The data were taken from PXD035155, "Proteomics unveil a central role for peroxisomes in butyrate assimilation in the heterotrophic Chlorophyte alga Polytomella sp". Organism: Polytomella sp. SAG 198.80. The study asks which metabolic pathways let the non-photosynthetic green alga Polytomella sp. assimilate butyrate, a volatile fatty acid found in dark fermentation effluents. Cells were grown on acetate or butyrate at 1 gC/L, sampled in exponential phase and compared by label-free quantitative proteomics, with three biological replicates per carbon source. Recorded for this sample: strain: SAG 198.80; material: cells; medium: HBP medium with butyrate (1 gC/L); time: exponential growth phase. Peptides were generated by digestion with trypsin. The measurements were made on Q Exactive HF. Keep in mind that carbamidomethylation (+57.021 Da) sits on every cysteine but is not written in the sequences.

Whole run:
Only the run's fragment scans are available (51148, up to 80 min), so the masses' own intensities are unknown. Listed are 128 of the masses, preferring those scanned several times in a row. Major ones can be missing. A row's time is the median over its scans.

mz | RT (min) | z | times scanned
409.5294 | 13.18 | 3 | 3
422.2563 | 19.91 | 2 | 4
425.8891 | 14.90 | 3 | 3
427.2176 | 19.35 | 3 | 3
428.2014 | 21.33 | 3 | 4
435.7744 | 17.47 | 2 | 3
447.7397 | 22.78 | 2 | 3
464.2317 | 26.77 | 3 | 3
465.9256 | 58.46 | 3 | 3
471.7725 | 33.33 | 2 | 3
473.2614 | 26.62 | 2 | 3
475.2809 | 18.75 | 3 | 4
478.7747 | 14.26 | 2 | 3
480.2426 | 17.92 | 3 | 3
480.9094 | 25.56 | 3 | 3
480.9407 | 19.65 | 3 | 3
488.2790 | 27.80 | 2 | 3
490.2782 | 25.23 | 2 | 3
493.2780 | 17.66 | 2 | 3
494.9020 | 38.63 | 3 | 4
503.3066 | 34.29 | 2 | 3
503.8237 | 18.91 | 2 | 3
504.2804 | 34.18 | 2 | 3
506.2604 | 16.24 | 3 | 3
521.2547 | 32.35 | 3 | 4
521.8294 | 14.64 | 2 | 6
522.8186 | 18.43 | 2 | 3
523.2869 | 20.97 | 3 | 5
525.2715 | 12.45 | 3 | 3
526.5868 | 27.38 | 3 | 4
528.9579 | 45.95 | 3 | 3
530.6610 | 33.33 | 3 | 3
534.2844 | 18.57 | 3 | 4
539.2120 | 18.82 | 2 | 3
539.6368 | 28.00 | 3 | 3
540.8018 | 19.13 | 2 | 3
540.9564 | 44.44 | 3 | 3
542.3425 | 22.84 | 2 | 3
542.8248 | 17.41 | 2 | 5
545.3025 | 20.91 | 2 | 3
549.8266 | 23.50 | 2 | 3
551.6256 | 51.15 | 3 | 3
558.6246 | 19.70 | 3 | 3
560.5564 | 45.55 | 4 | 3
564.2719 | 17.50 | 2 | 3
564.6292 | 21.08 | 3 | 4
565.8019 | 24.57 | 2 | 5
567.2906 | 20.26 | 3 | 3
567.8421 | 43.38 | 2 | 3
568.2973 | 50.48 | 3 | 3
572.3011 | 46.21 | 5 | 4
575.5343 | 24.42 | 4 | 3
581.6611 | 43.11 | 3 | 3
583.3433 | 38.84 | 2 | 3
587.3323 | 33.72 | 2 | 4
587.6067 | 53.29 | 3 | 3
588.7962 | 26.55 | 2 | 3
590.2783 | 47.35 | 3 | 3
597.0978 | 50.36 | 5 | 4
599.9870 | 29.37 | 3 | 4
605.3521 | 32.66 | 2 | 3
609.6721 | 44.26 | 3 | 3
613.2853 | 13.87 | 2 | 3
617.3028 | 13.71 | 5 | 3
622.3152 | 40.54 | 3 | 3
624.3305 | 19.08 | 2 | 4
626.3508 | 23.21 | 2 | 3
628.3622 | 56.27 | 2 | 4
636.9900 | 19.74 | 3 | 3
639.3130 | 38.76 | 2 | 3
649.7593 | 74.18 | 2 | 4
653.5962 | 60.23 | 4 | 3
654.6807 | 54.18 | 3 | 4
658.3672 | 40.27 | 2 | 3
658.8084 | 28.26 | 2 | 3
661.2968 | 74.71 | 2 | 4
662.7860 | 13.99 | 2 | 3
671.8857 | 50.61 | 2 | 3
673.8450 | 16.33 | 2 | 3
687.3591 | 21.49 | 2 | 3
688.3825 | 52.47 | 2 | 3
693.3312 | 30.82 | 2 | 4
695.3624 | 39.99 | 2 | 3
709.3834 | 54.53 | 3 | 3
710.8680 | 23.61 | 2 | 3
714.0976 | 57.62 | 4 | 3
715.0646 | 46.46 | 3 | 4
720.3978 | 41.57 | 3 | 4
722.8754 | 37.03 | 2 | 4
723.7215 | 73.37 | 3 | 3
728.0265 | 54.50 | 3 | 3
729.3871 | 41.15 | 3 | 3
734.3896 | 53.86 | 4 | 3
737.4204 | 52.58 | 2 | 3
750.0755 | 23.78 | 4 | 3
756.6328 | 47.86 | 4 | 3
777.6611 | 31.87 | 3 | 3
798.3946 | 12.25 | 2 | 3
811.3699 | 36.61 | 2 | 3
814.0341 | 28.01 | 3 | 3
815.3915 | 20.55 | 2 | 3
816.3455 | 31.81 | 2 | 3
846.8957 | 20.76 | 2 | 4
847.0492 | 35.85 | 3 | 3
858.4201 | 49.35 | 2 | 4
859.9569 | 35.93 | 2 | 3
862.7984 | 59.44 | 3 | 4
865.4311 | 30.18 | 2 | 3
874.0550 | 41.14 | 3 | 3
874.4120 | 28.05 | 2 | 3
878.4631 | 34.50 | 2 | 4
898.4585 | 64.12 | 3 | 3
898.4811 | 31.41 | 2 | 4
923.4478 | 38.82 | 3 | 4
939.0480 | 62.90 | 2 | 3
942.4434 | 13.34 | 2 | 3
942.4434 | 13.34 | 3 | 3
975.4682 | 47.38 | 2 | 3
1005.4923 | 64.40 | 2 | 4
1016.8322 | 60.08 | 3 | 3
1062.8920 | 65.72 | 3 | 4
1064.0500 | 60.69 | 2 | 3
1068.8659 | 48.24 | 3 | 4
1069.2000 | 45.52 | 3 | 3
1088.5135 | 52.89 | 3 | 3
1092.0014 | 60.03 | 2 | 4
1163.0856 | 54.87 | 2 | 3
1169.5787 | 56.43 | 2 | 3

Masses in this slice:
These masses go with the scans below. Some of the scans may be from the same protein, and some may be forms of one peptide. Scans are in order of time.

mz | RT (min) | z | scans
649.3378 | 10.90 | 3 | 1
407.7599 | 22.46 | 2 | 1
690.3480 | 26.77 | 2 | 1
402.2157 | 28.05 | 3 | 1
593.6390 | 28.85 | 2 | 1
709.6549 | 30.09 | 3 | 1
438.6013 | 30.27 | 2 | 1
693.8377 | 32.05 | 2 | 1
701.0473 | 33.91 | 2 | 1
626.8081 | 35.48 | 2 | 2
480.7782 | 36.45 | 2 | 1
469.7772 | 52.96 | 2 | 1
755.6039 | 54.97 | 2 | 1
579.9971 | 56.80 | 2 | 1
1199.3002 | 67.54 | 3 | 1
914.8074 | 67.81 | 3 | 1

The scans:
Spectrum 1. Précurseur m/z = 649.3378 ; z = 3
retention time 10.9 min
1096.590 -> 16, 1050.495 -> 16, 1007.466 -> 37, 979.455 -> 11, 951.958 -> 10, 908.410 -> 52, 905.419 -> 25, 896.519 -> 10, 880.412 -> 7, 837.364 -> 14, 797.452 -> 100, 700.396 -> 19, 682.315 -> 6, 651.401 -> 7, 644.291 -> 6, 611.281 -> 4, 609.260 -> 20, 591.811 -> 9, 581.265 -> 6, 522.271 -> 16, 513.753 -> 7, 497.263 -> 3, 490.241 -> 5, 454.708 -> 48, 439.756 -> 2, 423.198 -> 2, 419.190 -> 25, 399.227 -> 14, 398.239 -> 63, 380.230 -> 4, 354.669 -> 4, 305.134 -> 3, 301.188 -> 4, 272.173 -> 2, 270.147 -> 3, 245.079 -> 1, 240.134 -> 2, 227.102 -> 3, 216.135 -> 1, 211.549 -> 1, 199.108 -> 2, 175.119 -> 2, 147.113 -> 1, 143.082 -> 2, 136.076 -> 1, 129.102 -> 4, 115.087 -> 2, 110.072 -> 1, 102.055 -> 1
Fragment ions:
147.11: y1 +K
301.19: y3 +PG
398.24: y4 +P
700.40: y7 +SSK
797.45: y8 +P
399.23: y8 2+
896.52: y9 +V
1096.59: y11 +EA
143.08: b2 +AA
240.13: b3 +P
979.46: b10
1050.50: b11 +A
129.10: y1-H2O
380.23: y4-H2O
439.76: y9-H2O 2+
115.09: a2
199.11: int(PE-CO)
216.14: int(SK)
227.10: int(PE)
609.26: int(PESSAH)
102.06: imm. E
110.07: imm. H
ID: AAPESSAHVEAVPSSKPPGK [very high, 99%]
Source protein: GBF-interacting protein 1 N-terminal domain-containing protein (PPAR00522_LOCUS11381, A0A7S0V1V5, Polytomella parva)

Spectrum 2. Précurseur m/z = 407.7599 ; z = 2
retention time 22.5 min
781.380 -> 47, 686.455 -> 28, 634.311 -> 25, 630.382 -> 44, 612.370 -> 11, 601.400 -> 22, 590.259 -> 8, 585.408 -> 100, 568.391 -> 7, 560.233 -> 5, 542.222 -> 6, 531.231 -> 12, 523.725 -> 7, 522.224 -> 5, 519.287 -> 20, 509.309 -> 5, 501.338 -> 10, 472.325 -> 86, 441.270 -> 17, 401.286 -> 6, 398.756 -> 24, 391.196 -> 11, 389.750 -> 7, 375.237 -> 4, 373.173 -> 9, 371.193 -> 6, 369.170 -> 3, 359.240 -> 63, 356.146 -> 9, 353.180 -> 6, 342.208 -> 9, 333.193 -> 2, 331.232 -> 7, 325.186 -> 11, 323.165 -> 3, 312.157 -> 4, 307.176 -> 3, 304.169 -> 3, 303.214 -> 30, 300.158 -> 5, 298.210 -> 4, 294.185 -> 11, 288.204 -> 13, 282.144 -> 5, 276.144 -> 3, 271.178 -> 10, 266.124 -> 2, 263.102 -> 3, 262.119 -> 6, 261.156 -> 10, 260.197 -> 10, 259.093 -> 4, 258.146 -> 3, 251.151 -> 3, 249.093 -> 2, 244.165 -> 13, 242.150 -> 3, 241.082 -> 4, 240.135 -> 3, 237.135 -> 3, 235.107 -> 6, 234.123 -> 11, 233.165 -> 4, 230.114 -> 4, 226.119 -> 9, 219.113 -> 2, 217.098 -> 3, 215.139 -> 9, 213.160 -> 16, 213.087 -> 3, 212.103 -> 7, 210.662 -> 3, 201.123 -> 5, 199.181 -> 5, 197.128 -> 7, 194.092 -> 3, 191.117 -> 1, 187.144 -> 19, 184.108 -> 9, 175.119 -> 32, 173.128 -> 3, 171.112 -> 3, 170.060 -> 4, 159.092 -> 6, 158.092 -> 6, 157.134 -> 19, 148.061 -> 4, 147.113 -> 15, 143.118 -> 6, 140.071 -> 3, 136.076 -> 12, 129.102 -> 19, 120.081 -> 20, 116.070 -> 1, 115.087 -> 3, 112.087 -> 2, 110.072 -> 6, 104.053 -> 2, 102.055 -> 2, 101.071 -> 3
Fragment ions:
175.12: y1 +R
288.20: y2 +I
359.24: y3 +A
472.33: y4 +L
585.41: y5 +L
686.46: y6 +T
230.11: b2 +QT
158.09: y1-NH3
271.18: y2-NH3
212.10: b2-H2O
213.09: b2-NH3
325.19: b3-H2O
509.31: b5-H2O
101.07: a1
398.76: p-H2O 2+
112.09: imm. R-NH3
ID: QTLLAIR [very high, 99%]
Source protein: Stalled ribosome sensor GCN1-like HEAT repeats region domain-containing protein (PPAR00522_LOCUS4136, A0A7S0YBW0, Polytomella parva)

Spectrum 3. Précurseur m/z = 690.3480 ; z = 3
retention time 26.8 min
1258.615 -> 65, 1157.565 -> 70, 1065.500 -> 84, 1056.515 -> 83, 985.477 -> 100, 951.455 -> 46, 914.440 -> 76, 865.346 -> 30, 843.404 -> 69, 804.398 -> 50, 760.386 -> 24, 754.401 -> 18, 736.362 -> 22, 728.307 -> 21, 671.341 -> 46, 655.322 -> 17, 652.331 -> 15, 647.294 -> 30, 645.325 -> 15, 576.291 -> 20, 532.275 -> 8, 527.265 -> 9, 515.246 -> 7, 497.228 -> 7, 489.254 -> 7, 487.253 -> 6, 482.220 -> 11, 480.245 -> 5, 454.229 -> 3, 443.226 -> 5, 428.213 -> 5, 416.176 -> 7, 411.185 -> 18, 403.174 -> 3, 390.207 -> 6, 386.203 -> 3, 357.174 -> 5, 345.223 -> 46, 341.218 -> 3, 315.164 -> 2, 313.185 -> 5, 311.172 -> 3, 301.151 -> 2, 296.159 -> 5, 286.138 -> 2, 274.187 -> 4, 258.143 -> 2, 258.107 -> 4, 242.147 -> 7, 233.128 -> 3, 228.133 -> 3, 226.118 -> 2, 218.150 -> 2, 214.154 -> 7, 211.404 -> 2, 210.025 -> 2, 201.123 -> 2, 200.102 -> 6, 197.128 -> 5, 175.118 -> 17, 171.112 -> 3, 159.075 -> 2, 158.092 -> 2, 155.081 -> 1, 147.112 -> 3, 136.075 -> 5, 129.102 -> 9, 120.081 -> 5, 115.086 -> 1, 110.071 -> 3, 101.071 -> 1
Fragment ions:
175.12: y1 +R
390.21: y4 +GTG
527.27: y5 +H
655.32: y6 +Q
843.40: y8 +ST
914.44: y9 +A
985.48: y10 +A
1056.52: y11 +A
1157.57: y12 +T
1258.62: y13 +T
736.36: y16 2+ +AAA
242.15: b2 +QL
313.19: b3 +A
428.21: b4 +D
158.09: y1-NH3
296.16: b3-NH3
411.19: b4-NH3
482.22: b5-NH3
652.33: b7-NH3
101.07: a1
214.15: a2
159.08: int(AS)
171.11: int(AV)
258.11: int(ADA)
286.14: int(DAV)
301.15: int(AAAS)
315.16: int(AAAT)
357.17: int(ADAV)
110.07: imm. H
ID: QLADAVAAATTAAASTQHGTGR [very high, 99%]
Source protein: Uncharacterized protein (PPAR00522_LOCUS9880, A0A7S0YFG3, Polytomella parva)

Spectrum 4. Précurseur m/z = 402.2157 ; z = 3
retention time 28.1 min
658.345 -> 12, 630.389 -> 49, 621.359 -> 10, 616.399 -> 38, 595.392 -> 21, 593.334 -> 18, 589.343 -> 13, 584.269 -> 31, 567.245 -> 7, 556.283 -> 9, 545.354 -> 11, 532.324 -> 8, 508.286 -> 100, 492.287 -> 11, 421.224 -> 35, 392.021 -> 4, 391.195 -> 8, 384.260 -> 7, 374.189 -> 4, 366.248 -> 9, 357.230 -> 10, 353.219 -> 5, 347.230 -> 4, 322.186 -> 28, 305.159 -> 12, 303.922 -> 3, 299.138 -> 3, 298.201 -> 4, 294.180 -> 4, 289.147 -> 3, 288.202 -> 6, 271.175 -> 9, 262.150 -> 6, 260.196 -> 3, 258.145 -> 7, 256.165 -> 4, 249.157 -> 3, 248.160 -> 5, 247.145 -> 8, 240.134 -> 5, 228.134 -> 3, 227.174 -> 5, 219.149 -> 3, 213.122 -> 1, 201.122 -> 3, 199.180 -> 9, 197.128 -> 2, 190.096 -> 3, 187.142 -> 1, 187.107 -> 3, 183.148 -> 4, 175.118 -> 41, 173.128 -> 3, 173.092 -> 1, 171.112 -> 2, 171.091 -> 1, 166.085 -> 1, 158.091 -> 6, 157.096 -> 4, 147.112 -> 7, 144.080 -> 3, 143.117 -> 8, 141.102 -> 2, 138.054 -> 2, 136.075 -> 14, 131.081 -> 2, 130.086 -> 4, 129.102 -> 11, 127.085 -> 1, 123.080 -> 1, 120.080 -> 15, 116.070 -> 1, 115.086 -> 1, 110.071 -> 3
Fragment ions:
175.12: y1 +R
322.19: y2 +F
508.29: y4 +SV
262.15: y6 3+ +YL
258.15: b2 +KE
584.27: b4 +YY
158.09: y1-NH3
305.16: y2-NH3
240.13: b2-H2O
567.25: b4-NH3
120.08: imm. F
136.08: imm. Y
ID: KEYYLSVFR [very high, 99%]
Source protein: Uncharacterized protein (PPAR00522_LOCUS5216, A0A7S0YA51, Polytomella parva)

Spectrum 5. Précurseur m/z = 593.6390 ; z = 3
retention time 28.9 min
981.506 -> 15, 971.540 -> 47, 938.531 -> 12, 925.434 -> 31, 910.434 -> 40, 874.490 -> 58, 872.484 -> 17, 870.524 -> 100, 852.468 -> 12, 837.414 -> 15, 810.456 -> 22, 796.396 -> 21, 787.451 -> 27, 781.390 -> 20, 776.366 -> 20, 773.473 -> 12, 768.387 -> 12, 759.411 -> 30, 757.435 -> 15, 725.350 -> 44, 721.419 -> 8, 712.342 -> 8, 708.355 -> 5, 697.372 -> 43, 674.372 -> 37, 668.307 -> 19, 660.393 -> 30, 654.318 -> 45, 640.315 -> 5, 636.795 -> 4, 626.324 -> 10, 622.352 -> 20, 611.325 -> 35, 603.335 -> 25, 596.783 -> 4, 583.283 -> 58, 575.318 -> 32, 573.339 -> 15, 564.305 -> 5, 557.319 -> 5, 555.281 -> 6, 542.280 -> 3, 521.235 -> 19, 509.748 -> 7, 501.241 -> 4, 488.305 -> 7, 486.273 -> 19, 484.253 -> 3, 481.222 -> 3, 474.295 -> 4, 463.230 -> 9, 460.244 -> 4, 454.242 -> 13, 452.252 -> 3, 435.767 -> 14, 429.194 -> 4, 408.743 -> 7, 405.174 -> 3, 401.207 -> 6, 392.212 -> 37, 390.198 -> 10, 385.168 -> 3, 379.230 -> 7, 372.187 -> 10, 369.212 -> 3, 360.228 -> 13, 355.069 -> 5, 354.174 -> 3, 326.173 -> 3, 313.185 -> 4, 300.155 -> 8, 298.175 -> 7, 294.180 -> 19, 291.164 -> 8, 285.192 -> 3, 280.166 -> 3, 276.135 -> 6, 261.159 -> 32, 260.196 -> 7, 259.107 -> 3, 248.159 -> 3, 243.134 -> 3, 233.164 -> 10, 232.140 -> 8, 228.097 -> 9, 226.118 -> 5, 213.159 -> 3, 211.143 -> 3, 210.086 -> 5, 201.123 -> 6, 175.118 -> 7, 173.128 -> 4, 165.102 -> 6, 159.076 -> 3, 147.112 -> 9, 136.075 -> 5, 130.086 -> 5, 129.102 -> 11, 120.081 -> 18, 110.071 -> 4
Fragment ions:
147.11: y1 +K
294.18: y2 +F
721.42: y6
852.47: y7 +M
981.51: y8 +E
454.24: b4
583.28: b5 +E
654.32: b6 +A
725.35: b7 +A
796.40: b8 +A
925.43: b9 +E
463.23: b9 2+
129.10: y1-H2O
130.09: y1-NH3
354.17: b7-H2O 2+
626.32: a6
360.23: int(IVF)
120.08: imm. F
ID: RAPEEAAAEMNTIVFK with an M+2 precursor [very high, 99%]
Source protein: Plastid-encoded RNA polymerase subunit alpha (PPAR00522_LOCUS12992, A0A7S0YLZ4, Polytomella parva)

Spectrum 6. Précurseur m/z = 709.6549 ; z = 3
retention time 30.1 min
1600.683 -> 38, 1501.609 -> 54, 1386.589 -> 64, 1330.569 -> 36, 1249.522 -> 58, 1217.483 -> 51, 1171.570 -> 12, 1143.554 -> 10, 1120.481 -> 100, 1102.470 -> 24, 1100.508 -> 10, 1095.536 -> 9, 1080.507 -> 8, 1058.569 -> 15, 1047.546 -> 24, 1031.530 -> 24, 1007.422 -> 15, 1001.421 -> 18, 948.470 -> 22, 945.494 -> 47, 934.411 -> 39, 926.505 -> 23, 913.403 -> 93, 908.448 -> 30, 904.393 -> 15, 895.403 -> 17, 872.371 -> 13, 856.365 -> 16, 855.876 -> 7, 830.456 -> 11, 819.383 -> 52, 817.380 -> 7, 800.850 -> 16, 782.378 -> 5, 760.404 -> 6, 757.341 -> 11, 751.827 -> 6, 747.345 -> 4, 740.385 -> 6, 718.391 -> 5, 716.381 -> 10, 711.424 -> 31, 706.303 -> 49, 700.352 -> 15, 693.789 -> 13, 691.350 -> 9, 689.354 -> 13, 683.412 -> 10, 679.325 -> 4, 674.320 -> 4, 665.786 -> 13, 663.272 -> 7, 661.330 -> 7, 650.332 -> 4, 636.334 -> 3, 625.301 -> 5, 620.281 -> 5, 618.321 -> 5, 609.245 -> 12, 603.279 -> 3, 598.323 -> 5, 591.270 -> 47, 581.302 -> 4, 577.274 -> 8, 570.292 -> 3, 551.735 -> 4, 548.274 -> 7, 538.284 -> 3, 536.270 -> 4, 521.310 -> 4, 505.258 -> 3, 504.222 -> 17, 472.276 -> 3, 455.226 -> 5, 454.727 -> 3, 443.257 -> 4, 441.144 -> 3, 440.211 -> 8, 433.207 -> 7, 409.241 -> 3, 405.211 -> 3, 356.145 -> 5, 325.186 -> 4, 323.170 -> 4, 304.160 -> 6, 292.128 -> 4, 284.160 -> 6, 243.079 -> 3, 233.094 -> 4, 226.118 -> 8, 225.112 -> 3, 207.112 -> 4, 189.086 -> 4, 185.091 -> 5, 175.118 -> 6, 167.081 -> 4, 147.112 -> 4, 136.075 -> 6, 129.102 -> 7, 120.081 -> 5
Fragment ions:
175.12: y1 +R
304.16: y2 +E
433.21: y3 +E
591.27: y5 +SA
706.30: y6 +D
819.38: y7 +L
934.41: y8 +D
1120.48: y9 +W
1249.52: y10 +E
1386.59: y11 +H
693.79: y11 2+
1501.61: y12 +D
1600.68: y13 +V
800.85: y13 2+
913.40: y15 2+ +PQ
189.09: b2 +TS
1102.47: y9-H2O
551.74: y9-H2O 2+
855.88: y14-H2O 2+
856.37: y14-NH3 2+
904.39: y15-H2O 2+
284.16: b3-H2O
226.12: int(PQ)
325.19: int(PQV)
440.21: int(PQVD)
577.27: int(PQVDH)
ID: TSLPQVDHEWDLDSAEER [very high, 99%]
Source protein: ER membrane protein complex subunit 3 (PPAR00522_LOCUS2572, A0A7S0UTB4, Polytomella parva)
Looks chimeric with: EMESFGLLDTEDHDGTAEK (3+, m/z 708.64): y1 147.11, y5 505.26, y7 757.34, y8 872.37, y11 1217.48, y12 1330.57

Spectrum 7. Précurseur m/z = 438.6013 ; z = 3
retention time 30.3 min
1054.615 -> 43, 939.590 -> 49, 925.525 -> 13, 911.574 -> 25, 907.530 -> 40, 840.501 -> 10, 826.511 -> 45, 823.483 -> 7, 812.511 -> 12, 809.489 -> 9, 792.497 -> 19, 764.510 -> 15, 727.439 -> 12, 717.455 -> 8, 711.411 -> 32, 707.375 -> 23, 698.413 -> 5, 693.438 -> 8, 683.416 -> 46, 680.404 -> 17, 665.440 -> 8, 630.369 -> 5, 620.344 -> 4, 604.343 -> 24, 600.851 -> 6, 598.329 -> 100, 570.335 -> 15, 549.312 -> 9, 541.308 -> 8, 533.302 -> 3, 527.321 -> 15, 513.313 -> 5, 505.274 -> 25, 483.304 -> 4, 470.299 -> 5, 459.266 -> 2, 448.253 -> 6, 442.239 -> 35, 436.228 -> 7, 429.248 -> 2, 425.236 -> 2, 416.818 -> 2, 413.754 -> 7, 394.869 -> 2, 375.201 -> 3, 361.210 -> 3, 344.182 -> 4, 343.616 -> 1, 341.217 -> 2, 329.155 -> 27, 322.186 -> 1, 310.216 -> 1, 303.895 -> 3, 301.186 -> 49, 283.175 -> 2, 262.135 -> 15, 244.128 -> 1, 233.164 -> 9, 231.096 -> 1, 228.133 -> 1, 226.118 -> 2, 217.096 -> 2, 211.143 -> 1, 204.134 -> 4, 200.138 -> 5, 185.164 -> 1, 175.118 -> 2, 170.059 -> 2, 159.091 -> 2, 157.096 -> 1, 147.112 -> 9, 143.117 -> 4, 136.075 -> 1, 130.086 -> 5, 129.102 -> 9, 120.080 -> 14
Fragment ions:
147.11: y1 +K
262.14: y2 +D
361.21: y3 +V
727.44: y6 +RPI
826.51: y7 +V
413.75: y7 2+
939.59: y8 +I
470.30: y8 2+
527.32: y9 2+ +N
600.85: y10 2+ +F
375.20: b3 +IFN
840.50: b7
129.10: y1-H2O
130.09: y1-NH3
244.13: y2-H2O
344.18: y3-NH3
809.49: y7-NH3
570.34: b5-NH3
823.48: b7-NH3
233.16: a2
812.51: a7
425.24: int(PIVD)
120.08: imm. F
ID: IFNIVRPIVDK [very high, 99%]
Source protein: Histidinol dehydrogenase, chloroplastic (PPAR00522_LOCUS14327, A0A7S0V3R9, Polytomella parva)
Looks chimeric with: RGDIVGIVGFPGK (3+, m/z 438.92): y2 204.13, y3 301.19, b3 329.16, b4 442.24, y4 448.25, y5 505.27, b5 541.31, b6 598.33, y6 604.34, b7 711.41

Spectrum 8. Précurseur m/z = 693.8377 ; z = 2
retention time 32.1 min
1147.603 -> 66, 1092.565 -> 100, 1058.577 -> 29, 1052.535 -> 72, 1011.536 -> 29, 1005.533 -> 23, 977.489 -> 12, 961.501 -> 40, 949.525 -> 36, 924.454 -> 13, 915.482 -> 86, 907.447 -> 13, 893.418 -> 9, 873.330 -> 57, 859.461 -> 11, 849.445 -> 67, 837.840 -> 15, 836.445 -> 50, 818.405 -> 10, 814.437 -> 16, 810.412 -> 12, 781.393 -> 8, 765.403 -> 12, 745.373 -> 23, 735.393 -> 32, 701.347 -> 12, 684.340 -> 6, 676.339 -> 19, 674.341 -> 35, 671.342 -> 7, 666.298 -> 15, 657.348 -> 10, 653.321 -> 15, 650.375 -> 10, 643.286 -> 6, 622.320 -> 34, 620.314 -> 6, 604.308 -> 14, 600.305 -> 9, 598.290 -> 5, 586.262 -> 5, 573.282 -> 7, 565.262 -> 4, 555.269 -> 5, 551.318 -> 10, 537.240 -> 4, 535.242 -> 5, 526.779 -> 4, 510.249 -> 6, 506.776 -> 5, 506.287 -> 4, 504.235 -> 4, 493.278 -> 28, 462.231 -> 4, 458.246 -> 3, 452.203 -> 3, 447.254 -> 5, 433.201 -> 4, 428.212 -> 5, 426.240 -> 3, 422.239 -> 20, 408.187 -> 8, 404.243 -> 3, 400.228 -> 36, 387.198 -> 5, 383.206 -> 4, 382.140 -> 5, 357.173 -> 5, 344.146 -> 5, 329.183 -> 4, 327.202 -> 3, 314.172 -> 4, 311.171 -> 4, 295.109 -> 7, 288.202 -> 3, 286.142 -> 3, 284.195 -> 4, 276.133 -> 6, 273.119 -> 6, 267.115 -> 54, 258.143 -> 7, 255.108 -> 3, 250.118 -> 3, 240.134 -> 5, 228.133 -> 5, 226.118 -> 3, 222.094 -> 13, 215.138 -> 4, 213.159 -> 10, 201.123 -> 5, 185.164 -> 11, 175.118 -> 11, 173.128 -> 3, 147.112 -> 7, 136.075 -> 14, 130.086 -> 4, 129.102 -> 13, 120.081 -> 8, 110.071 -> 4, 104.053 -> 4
Fragment ions:
147.11: y1 +K
422.24: y3 +FQ
493.28: y4 +A
622.32: y5 +E
735.39: y6 +L
849.45: y7 +N
1005.53: y9 +GV
1092.57: y10 +S
295.11: b2 +MY
382.14: b3 +S
129.10: y1-H2O
130.09: y1-NH3
258.14: y2-NH3
604.31: y5-H2O
267.12: a2
314.17: int(LEA)
327.20: int(VNL)
357.17: int(NLE)
428.21: int(NLEA)
104.05: imm. M
120.08: imm. F
136.08: imm. Y
ID: MYSGVNLEAFQK [very high, 99%]
Source protein: Histidinol dehydrogenase, chloroplastic (PPAR00522_LOCUS14327, A0A7S0V3R9, Polytomella parva)

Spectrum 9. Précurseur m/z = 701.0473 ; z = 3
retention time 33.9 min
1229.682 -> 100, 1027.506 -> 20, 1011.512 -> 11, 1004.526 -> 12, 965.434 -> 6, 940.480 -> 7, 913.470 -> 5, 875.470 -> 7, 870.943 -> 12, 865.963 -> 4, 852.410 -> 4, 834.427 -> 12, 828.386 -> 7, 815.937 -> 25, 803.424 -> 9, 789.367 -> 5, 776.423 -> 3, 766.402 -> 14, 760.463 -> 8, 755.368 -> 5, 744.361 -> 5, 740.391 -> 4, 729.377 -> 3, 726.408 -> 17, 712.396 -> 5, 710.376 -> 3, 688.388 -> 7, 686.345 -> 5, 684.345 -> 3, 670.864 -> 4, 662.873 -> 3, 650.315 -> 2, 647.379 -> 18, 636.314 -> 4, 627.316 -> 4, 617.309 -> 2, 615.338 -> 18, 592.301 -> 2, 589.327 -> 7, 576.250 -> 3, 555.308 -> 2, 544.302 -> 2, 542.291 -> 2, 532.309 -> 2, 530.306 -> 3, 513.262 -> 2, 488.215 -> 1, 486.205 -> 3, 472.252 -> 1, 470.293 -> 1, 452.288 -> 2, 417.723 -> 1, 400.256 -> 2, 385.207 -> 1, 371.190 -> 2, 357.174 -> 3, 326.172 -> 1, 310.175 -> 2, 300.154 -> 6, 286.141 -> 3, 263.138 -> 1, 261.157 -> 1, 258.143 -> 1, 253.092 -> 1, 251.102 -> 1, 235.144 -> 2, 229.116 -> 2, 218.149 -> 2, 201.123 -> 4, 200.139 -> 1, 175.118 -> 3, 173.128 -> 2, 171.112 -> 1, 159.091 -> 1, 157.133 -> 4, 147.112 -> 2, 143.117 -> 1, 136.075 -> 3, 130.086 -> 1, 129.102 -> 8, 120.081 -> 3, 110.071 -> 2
Fragment ions:
175.12: y1 +R
647.38: y5
760.46: y6 +L
1004.53: y8 +ED
1229.68: y10 +PK
615.34: y10 2+
766.40: y13 2+ +SSQ
815.94: y14 2+ +V
300.15: b3 +ALD
371.19: b4 +A
670.86: y11-NH3 2+
157.13: a2
143.12: int(AV-CO)
171.11: int(AV)
201.12: int(LD-CO)
229.12: int(LD)
235.14: int(YV-CO)
258.14: int(KE)
263.14: int(YV)
385.21: int(DAVV)
136.08: imm. Y
ID: ALDAVVSSQPKEDLPLYVR with an M+1 precursor [very high, 99%]
Source protein: Stalled ribosome sensor GCN1-like HEAT repeats region domain-containing protein (PPAR00522_LOCUS4136, A0A7S0YBW0, Polytomella parva)

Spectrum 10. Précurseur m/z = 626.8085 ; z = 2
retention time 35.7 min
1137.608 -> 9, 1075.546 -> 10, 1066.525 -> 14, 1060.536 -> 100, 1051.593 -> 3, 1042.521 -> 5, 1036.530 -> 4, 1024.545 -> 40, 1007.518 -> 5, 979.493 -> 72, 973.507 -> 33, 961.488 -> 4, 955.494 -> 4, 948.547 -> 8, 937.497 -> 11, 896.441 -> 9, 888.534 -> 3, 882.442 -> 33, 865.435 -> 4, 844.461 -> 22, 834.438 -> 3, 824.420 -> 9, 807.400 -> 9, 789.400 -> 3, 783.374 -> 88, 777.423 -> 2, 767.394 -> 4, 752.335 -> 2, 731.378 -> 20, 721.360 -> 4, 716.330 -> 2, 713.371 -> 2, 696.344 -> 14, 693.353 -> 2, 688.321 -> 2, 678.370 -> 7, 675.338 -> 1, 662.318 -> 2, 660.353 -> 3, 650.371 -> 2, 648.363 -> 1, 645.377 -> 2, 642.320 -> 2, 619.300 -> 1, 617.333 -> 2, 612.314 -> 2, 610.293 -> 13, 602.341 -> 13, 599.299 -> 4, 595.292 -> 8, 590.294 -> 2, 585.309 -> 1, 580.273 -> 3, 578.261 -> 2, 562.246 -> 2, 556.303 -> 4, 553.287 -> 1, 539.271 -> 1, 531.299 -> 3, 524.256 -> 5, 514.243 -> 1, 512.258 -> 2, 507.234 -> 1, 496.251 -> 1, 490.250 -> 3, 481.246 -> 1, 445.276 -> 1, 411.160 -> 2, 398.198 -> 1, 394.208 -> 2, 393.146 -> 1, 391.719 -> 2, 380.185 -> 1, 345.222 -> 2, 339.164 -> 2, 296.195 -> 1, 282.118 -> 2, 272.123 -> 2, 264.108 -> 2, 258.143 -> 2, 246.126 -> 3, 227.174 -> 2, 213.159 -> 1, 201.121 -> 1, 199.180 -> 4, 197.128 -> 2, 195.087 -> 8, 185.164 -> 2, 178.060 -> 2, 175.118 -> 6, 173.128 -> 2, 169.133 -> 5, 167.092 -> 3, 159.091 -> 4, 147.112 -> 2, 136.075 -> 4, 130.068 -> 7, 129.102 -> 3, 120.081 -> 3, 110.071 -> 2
Fragment ions:
175.12: y1 +R
524.26: y3 +WY
595.29: y4 +A
696.34: y5 +T
783.37: y6 +S
882.44: y7 +V
979.49: y8 +P
490.25: y8 2+
1066.53: y9 +S
507.23: y3-NH3
961.49: y8-H2O
481.25: y8-H2O 2+
642.32: int(PVSTAW)
136.08: imm. Y
159.09: imm. W
ID: WSPVSTAWYR [very high, 99%]
Source protein: Plastid-encoded RNA polymerase subunit alpha (PPAR00522_LOCUS12992, A0A7S0YLZ4, Polytomella parva)

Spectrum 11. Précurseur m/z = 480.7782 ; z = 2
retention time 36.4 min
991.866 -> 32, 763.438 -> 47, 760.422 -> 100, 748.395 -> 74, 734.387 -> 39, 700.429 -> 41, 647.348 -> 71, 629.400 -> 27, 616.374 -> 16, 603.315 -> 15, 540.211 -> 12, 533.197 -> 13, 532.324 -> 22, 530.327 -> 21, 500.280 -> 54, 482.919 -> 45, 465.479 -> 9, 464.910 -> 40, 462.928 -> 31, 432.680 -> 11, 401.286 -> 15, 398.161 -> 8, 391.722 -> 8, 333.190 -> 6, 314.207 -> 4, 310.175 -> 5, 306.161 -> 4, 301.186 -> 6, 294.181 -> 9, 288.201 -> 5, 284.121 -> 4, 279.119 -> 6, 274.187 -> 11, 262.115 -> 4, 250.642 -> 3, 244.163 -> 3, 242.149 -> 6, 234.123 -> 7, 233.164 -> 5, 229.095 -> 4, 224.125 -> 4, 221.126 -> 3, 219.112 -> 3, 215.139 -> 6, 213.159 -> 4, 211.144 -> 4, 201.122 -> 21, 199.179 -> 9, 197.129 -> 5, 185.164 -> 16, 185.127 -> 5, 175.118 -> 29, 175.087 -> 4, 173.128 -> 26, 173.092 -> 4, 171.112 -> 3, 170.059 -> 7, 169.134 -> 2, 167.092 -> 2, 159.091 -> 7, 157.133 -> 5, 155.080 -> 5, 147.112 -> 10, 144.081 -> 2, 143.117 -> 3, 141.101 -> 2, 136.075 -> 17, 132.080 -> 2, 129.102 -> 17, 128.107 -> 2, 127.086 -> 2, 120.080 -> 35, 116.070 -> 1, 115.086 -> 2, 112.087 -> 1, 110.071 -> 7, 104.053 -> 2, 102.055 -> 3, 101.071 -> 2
Fragment ions:
175.12: y1 +R
306.16: y2 +M
532.32: y4 +LL
647.35: y5 +D
748.40: y6 +T
213.16: b2 +VL
314.21: b3 +T
185.16: a2
104.05: imm. M
112.09: imm. R-NH3
ID: VLTDLLMR [high, 90%]
Source protein: ATPase dynein-related AAA domain-containing protein (PPAR00522_LOCUS12266, A0A7S0YEX5, Polytomella parva)

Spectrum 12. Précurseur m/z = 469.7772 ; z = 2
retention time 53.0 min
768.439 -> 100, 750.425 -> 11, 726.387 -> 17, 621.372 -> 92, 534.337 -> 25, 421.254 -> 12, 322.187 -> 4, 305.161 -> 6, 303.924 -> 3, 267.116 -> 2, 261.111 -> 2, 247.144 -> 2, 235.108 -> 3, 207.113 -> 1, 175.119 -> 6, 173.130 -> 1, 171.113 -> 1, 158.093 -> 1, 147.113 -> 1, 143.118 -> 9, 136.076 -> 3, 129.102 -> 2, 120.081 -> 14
Fragment ions:
175.12: y1 +R
322.19: y2 +F
421.25: y3 +V
534.34: y4 +L
621.37: y5 +S
768.44: y6 +F
171.11: b2 +GL
158.09: y1-NH3
305.16: y2-NH3
750.43: y6-H2O
143.12: a2
207.11: int(FS-CO)
235.11: int(FS)
247.14: int(VF)
120.08: imm. F
ID: GLFSLVFR [very high, 99%]
Source protein: ER membrane protein complex subunit 3 (PPAR00522_LOCUS2572, A0A7S0UTB4, Polytomella parva)

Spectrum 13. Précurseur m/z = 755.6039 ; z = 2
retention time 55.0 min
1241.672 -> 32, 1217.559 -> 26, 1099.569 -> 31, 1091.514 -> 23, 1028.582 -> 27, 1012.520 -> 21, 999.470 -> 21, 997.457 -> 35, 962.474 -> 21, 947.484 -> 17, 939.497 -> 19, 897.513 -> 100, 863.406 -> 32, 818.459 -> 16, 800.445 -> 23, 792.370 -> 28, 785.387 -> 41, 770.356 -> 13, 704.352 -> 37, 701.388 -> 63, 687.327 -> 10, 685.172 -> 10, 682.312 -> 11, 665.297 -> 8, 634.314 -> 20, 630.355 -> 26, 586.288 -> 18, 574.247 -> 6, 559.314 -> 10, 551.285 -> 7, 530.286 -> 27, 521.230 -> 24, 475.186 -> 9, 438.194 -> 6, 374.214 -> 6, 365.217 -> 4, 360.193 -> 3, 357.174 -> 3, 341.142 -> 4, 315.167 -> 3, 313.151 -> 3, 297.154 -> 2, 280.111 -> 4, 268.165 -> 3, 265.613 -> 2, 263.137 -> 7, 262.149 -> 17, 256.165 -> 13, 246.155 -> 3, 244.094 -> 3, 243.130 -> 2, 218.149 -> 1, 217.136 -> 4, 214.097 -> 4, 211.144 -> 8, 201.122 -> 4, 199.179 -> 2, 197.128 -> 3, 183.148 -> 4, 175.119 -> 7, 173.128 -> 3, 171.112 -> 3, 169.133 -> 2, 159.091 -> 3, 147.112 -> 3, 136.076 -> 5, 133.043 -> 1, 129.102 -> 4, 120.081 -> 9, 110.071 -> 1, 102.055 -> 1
Fragment ions: nothing assigned
ID: none found

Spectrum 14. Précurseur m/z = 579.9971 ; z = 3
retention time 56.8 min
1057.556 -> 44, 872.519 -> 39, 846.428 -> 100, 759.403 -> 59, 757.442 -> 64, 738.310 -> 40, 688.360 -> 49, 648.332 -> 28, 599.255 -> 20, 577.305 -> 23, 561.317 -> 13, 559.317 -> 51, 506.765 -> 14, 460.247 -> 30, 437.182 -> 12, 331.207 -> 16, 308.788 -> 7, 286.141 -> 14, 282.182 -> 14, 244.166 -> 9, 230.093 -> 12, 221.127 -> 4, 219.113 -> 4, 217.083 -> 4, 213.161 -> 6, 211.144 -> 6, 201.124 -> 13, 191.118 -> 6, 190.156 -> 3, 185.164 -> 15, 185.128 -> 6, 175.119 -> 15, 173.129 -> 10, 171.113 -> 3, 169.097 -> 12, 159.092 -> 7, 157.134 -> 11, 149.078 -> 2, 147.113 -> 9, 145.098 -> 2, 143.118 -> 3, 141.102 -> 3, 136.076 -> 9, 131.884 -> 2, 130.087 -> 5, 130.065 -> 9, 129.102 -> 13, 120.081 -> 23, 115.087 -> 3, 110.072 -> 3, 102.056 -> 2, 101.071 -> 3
Fragment ions:
175.12: y1 +R
331.21: y3 +GV
460.25: y4 +E
559.32: y5 +V
688.36: y6 +E
759.40: y7 +A
846.43: y8 +S
213.16: b2 +VL
185.16: a2
282.18: int(LPA)
286.14: int(LDG)
102.06: imm. E
ID: VLPAILDGLSAEVEGVR [very high, 99%]
Source protein: Stalled ribosome sensor GCN1-like HEAT repeats region domain-containing protein (PPAR00522_LOCUS4136, A0A7S0YBW0, Polytomella parva)

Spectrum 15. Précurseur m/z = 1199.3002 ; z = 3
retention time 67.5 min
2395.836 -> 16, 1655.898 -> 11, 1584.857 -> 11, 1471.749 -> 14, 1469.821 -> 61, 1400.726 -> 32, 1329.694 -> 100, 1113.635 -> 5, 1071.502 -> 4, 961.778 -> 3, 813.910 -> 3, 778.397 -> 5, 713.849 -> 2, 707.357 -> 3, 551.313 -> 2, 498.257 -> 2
Fragment ions:
1329.69: y12
1400.73: y13 +A
1471.75: y14 +A
1584.86: y15 +L
1655.90: y16 +A
551.31: b6-H2O
ID: SIAPSIVADSASTAAAAAAAATAALAAPSIVATETINER [low, 60%]; alternatively something unlisted [low, 40%]
Source protein: GBF-interacting protein 1 N-terminal domain-containing protein (PPAR00522_LOCUS11381, A0A7S0V1V5, Polytomella parva), if the peptide is right

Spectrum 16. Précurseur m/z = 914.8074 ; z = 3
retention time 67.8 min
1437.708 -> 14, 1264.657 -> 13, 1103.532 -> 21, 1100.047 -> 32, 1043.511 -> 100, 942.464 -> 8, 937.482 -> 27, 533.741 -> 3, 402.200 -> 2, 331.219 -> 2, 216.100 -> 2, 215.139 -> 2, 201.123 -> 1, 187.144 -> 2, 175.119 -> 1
Fragment ions:
175.12: y1 +R
331.22: y2 +R
1103.53: y10
937.48: y17 2+
1043.51: y19 2+ +PD
1100.05: y20 2+ +L
215.14: b2 +TL
187.14: a2
201.12: int(LS)
216.10: int(SQ)
ID: TLSQILPDLMQLAVDSLAAEGEDRR with an M+1 precursor [high, 85%]; alternatively something unlisted [very low, 15%]
Source protein: Stalled ribosome sensor GCN1-like HEAT repeats region domain-containing protein (PPAR00522_LOCUS4136, A0A7S0YBW0, Polytomella parva)

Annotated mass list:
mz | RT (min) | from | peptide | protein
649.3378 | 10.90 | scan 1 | AAPESSAHVEAVPSSKPPGK | GBF-interacting protein 1 N-terminal domain-containing protein (A0A7S0V1V5)
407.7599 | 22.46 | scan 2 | QTLLAIR | Stalled ribosome sensor GCN1-like HEAT repeats region domain-containing protein (A0A7S0YBW0)
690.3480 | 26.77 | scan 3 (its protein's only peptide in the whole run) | QLADAVAAATTAAASTQHGTGR | Uncharacterized protein (A0A7S0YFG3) (rests on one peptide)
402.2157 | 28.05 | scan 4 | KEYYLSVFR | Uncharacterized protein (A0A7S0YA51)
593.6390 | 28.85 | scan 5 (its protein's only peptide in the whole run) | RAPEEAAAEMNTIVFK with an M+2 precursor | Plastid-encoded RNA polymerase subunit alpha (A0A7S0YLZ4) (rests on one peptide)
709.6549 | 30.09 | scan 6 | TSLPQVDHEWDLDSAEER | ER membrane protein complex subunit 3 (A0A7S0UTB4)
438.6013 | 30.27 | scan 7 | IFNIVRPIVDK | Histidinol dehydrogenase, chloroplastic (A0A7S0V3R9)
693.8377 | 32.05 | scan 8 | MYSGVNLEAFQK | Histidinol dehydrogenase, chloroplastic (A0A7S0V3R9)
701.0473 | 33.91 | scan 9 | ALDAVVSSQPKEDLPLYVR with an M+1 precursor | Stalled ribosome sensor GCN1-like HEAT repeats region domain-containing protein (A0A7S0YBW0)
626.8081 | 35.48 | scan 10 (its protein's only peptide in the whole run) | WSPVSTAWYR | Plastid-encoded RNA polymerase subunit alpha (A0A7S0YLZ4) (rests on one peptide)
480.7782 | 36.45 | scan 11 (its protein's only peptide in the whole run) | VLTDLLMR | ATPase dynein-related AAA domain-containing protein (A0A7S0YEX5) (rests on one peptide)
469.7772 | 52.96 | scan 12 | GLFSLVFR | ER membrane protein complex subunit 3 (A0A7S0UTB4)
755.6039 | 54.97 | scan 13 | no label | -
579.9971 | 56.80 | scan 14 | VLPAILDGLSAEVEGVR | Stalled ribosome sensor GCN1-like HEAT repeats region domain-containing protein (A0A7S0YBW0)
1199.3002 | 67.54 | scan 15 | SIAPSIVADSASTAAAAAAAATAALAAPSIVATETINER (uncertain) | GBF-interacting protein 1 N-terminal domain-containing protein (A0A7S0V1V5), if the peptide is right
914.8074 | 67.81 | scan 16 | TLSQILPDLMQLAVDSLAAEGEDRR with an M+1 precursor | Stalled ribosome sensor GCN1-like HEAT repeats region domain-containing protein (A0A7S0YBW0)

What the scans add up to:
- Scans 2, 9, 14 and 16: 4 peptides of Stalled ribosome sensor GCN1-like HEAT repeats region domain-containing protein (PPAR00522_LOCUS4136, A0A7S0YBW0, Polytomella parva). These scans cover residues 100-116, 240-264, 641-659 and 1065-1071 of its 1078 residues.
- Scans 5 and 10: 2 peptides of Plastid-encoded RNA polymerase subunit alpha (PPAR00522_LOCUS12992, A0A7S0YLZ4, Polytomella parva). These scans cover residues 138-153 and 242-251 of its 356 residues.
- Scans 6 and 12: 2 peptides of ER membrane protein complex subunit 3 (PPAR00522_LOCUS2572, A0A7S0UTB4, Polytomella parva). These scans cover residues 184-191 and 226-243 of its 251 residues.
- Scans 7 and 8: 2 peptides of Histidinol dehydrogenase, chloroplastic (PPAR00522_LOCUS14327, A0A7S0V3R9, Polytomella parva). These scans cover residues 70-80 and 417-428 of its 473 residues.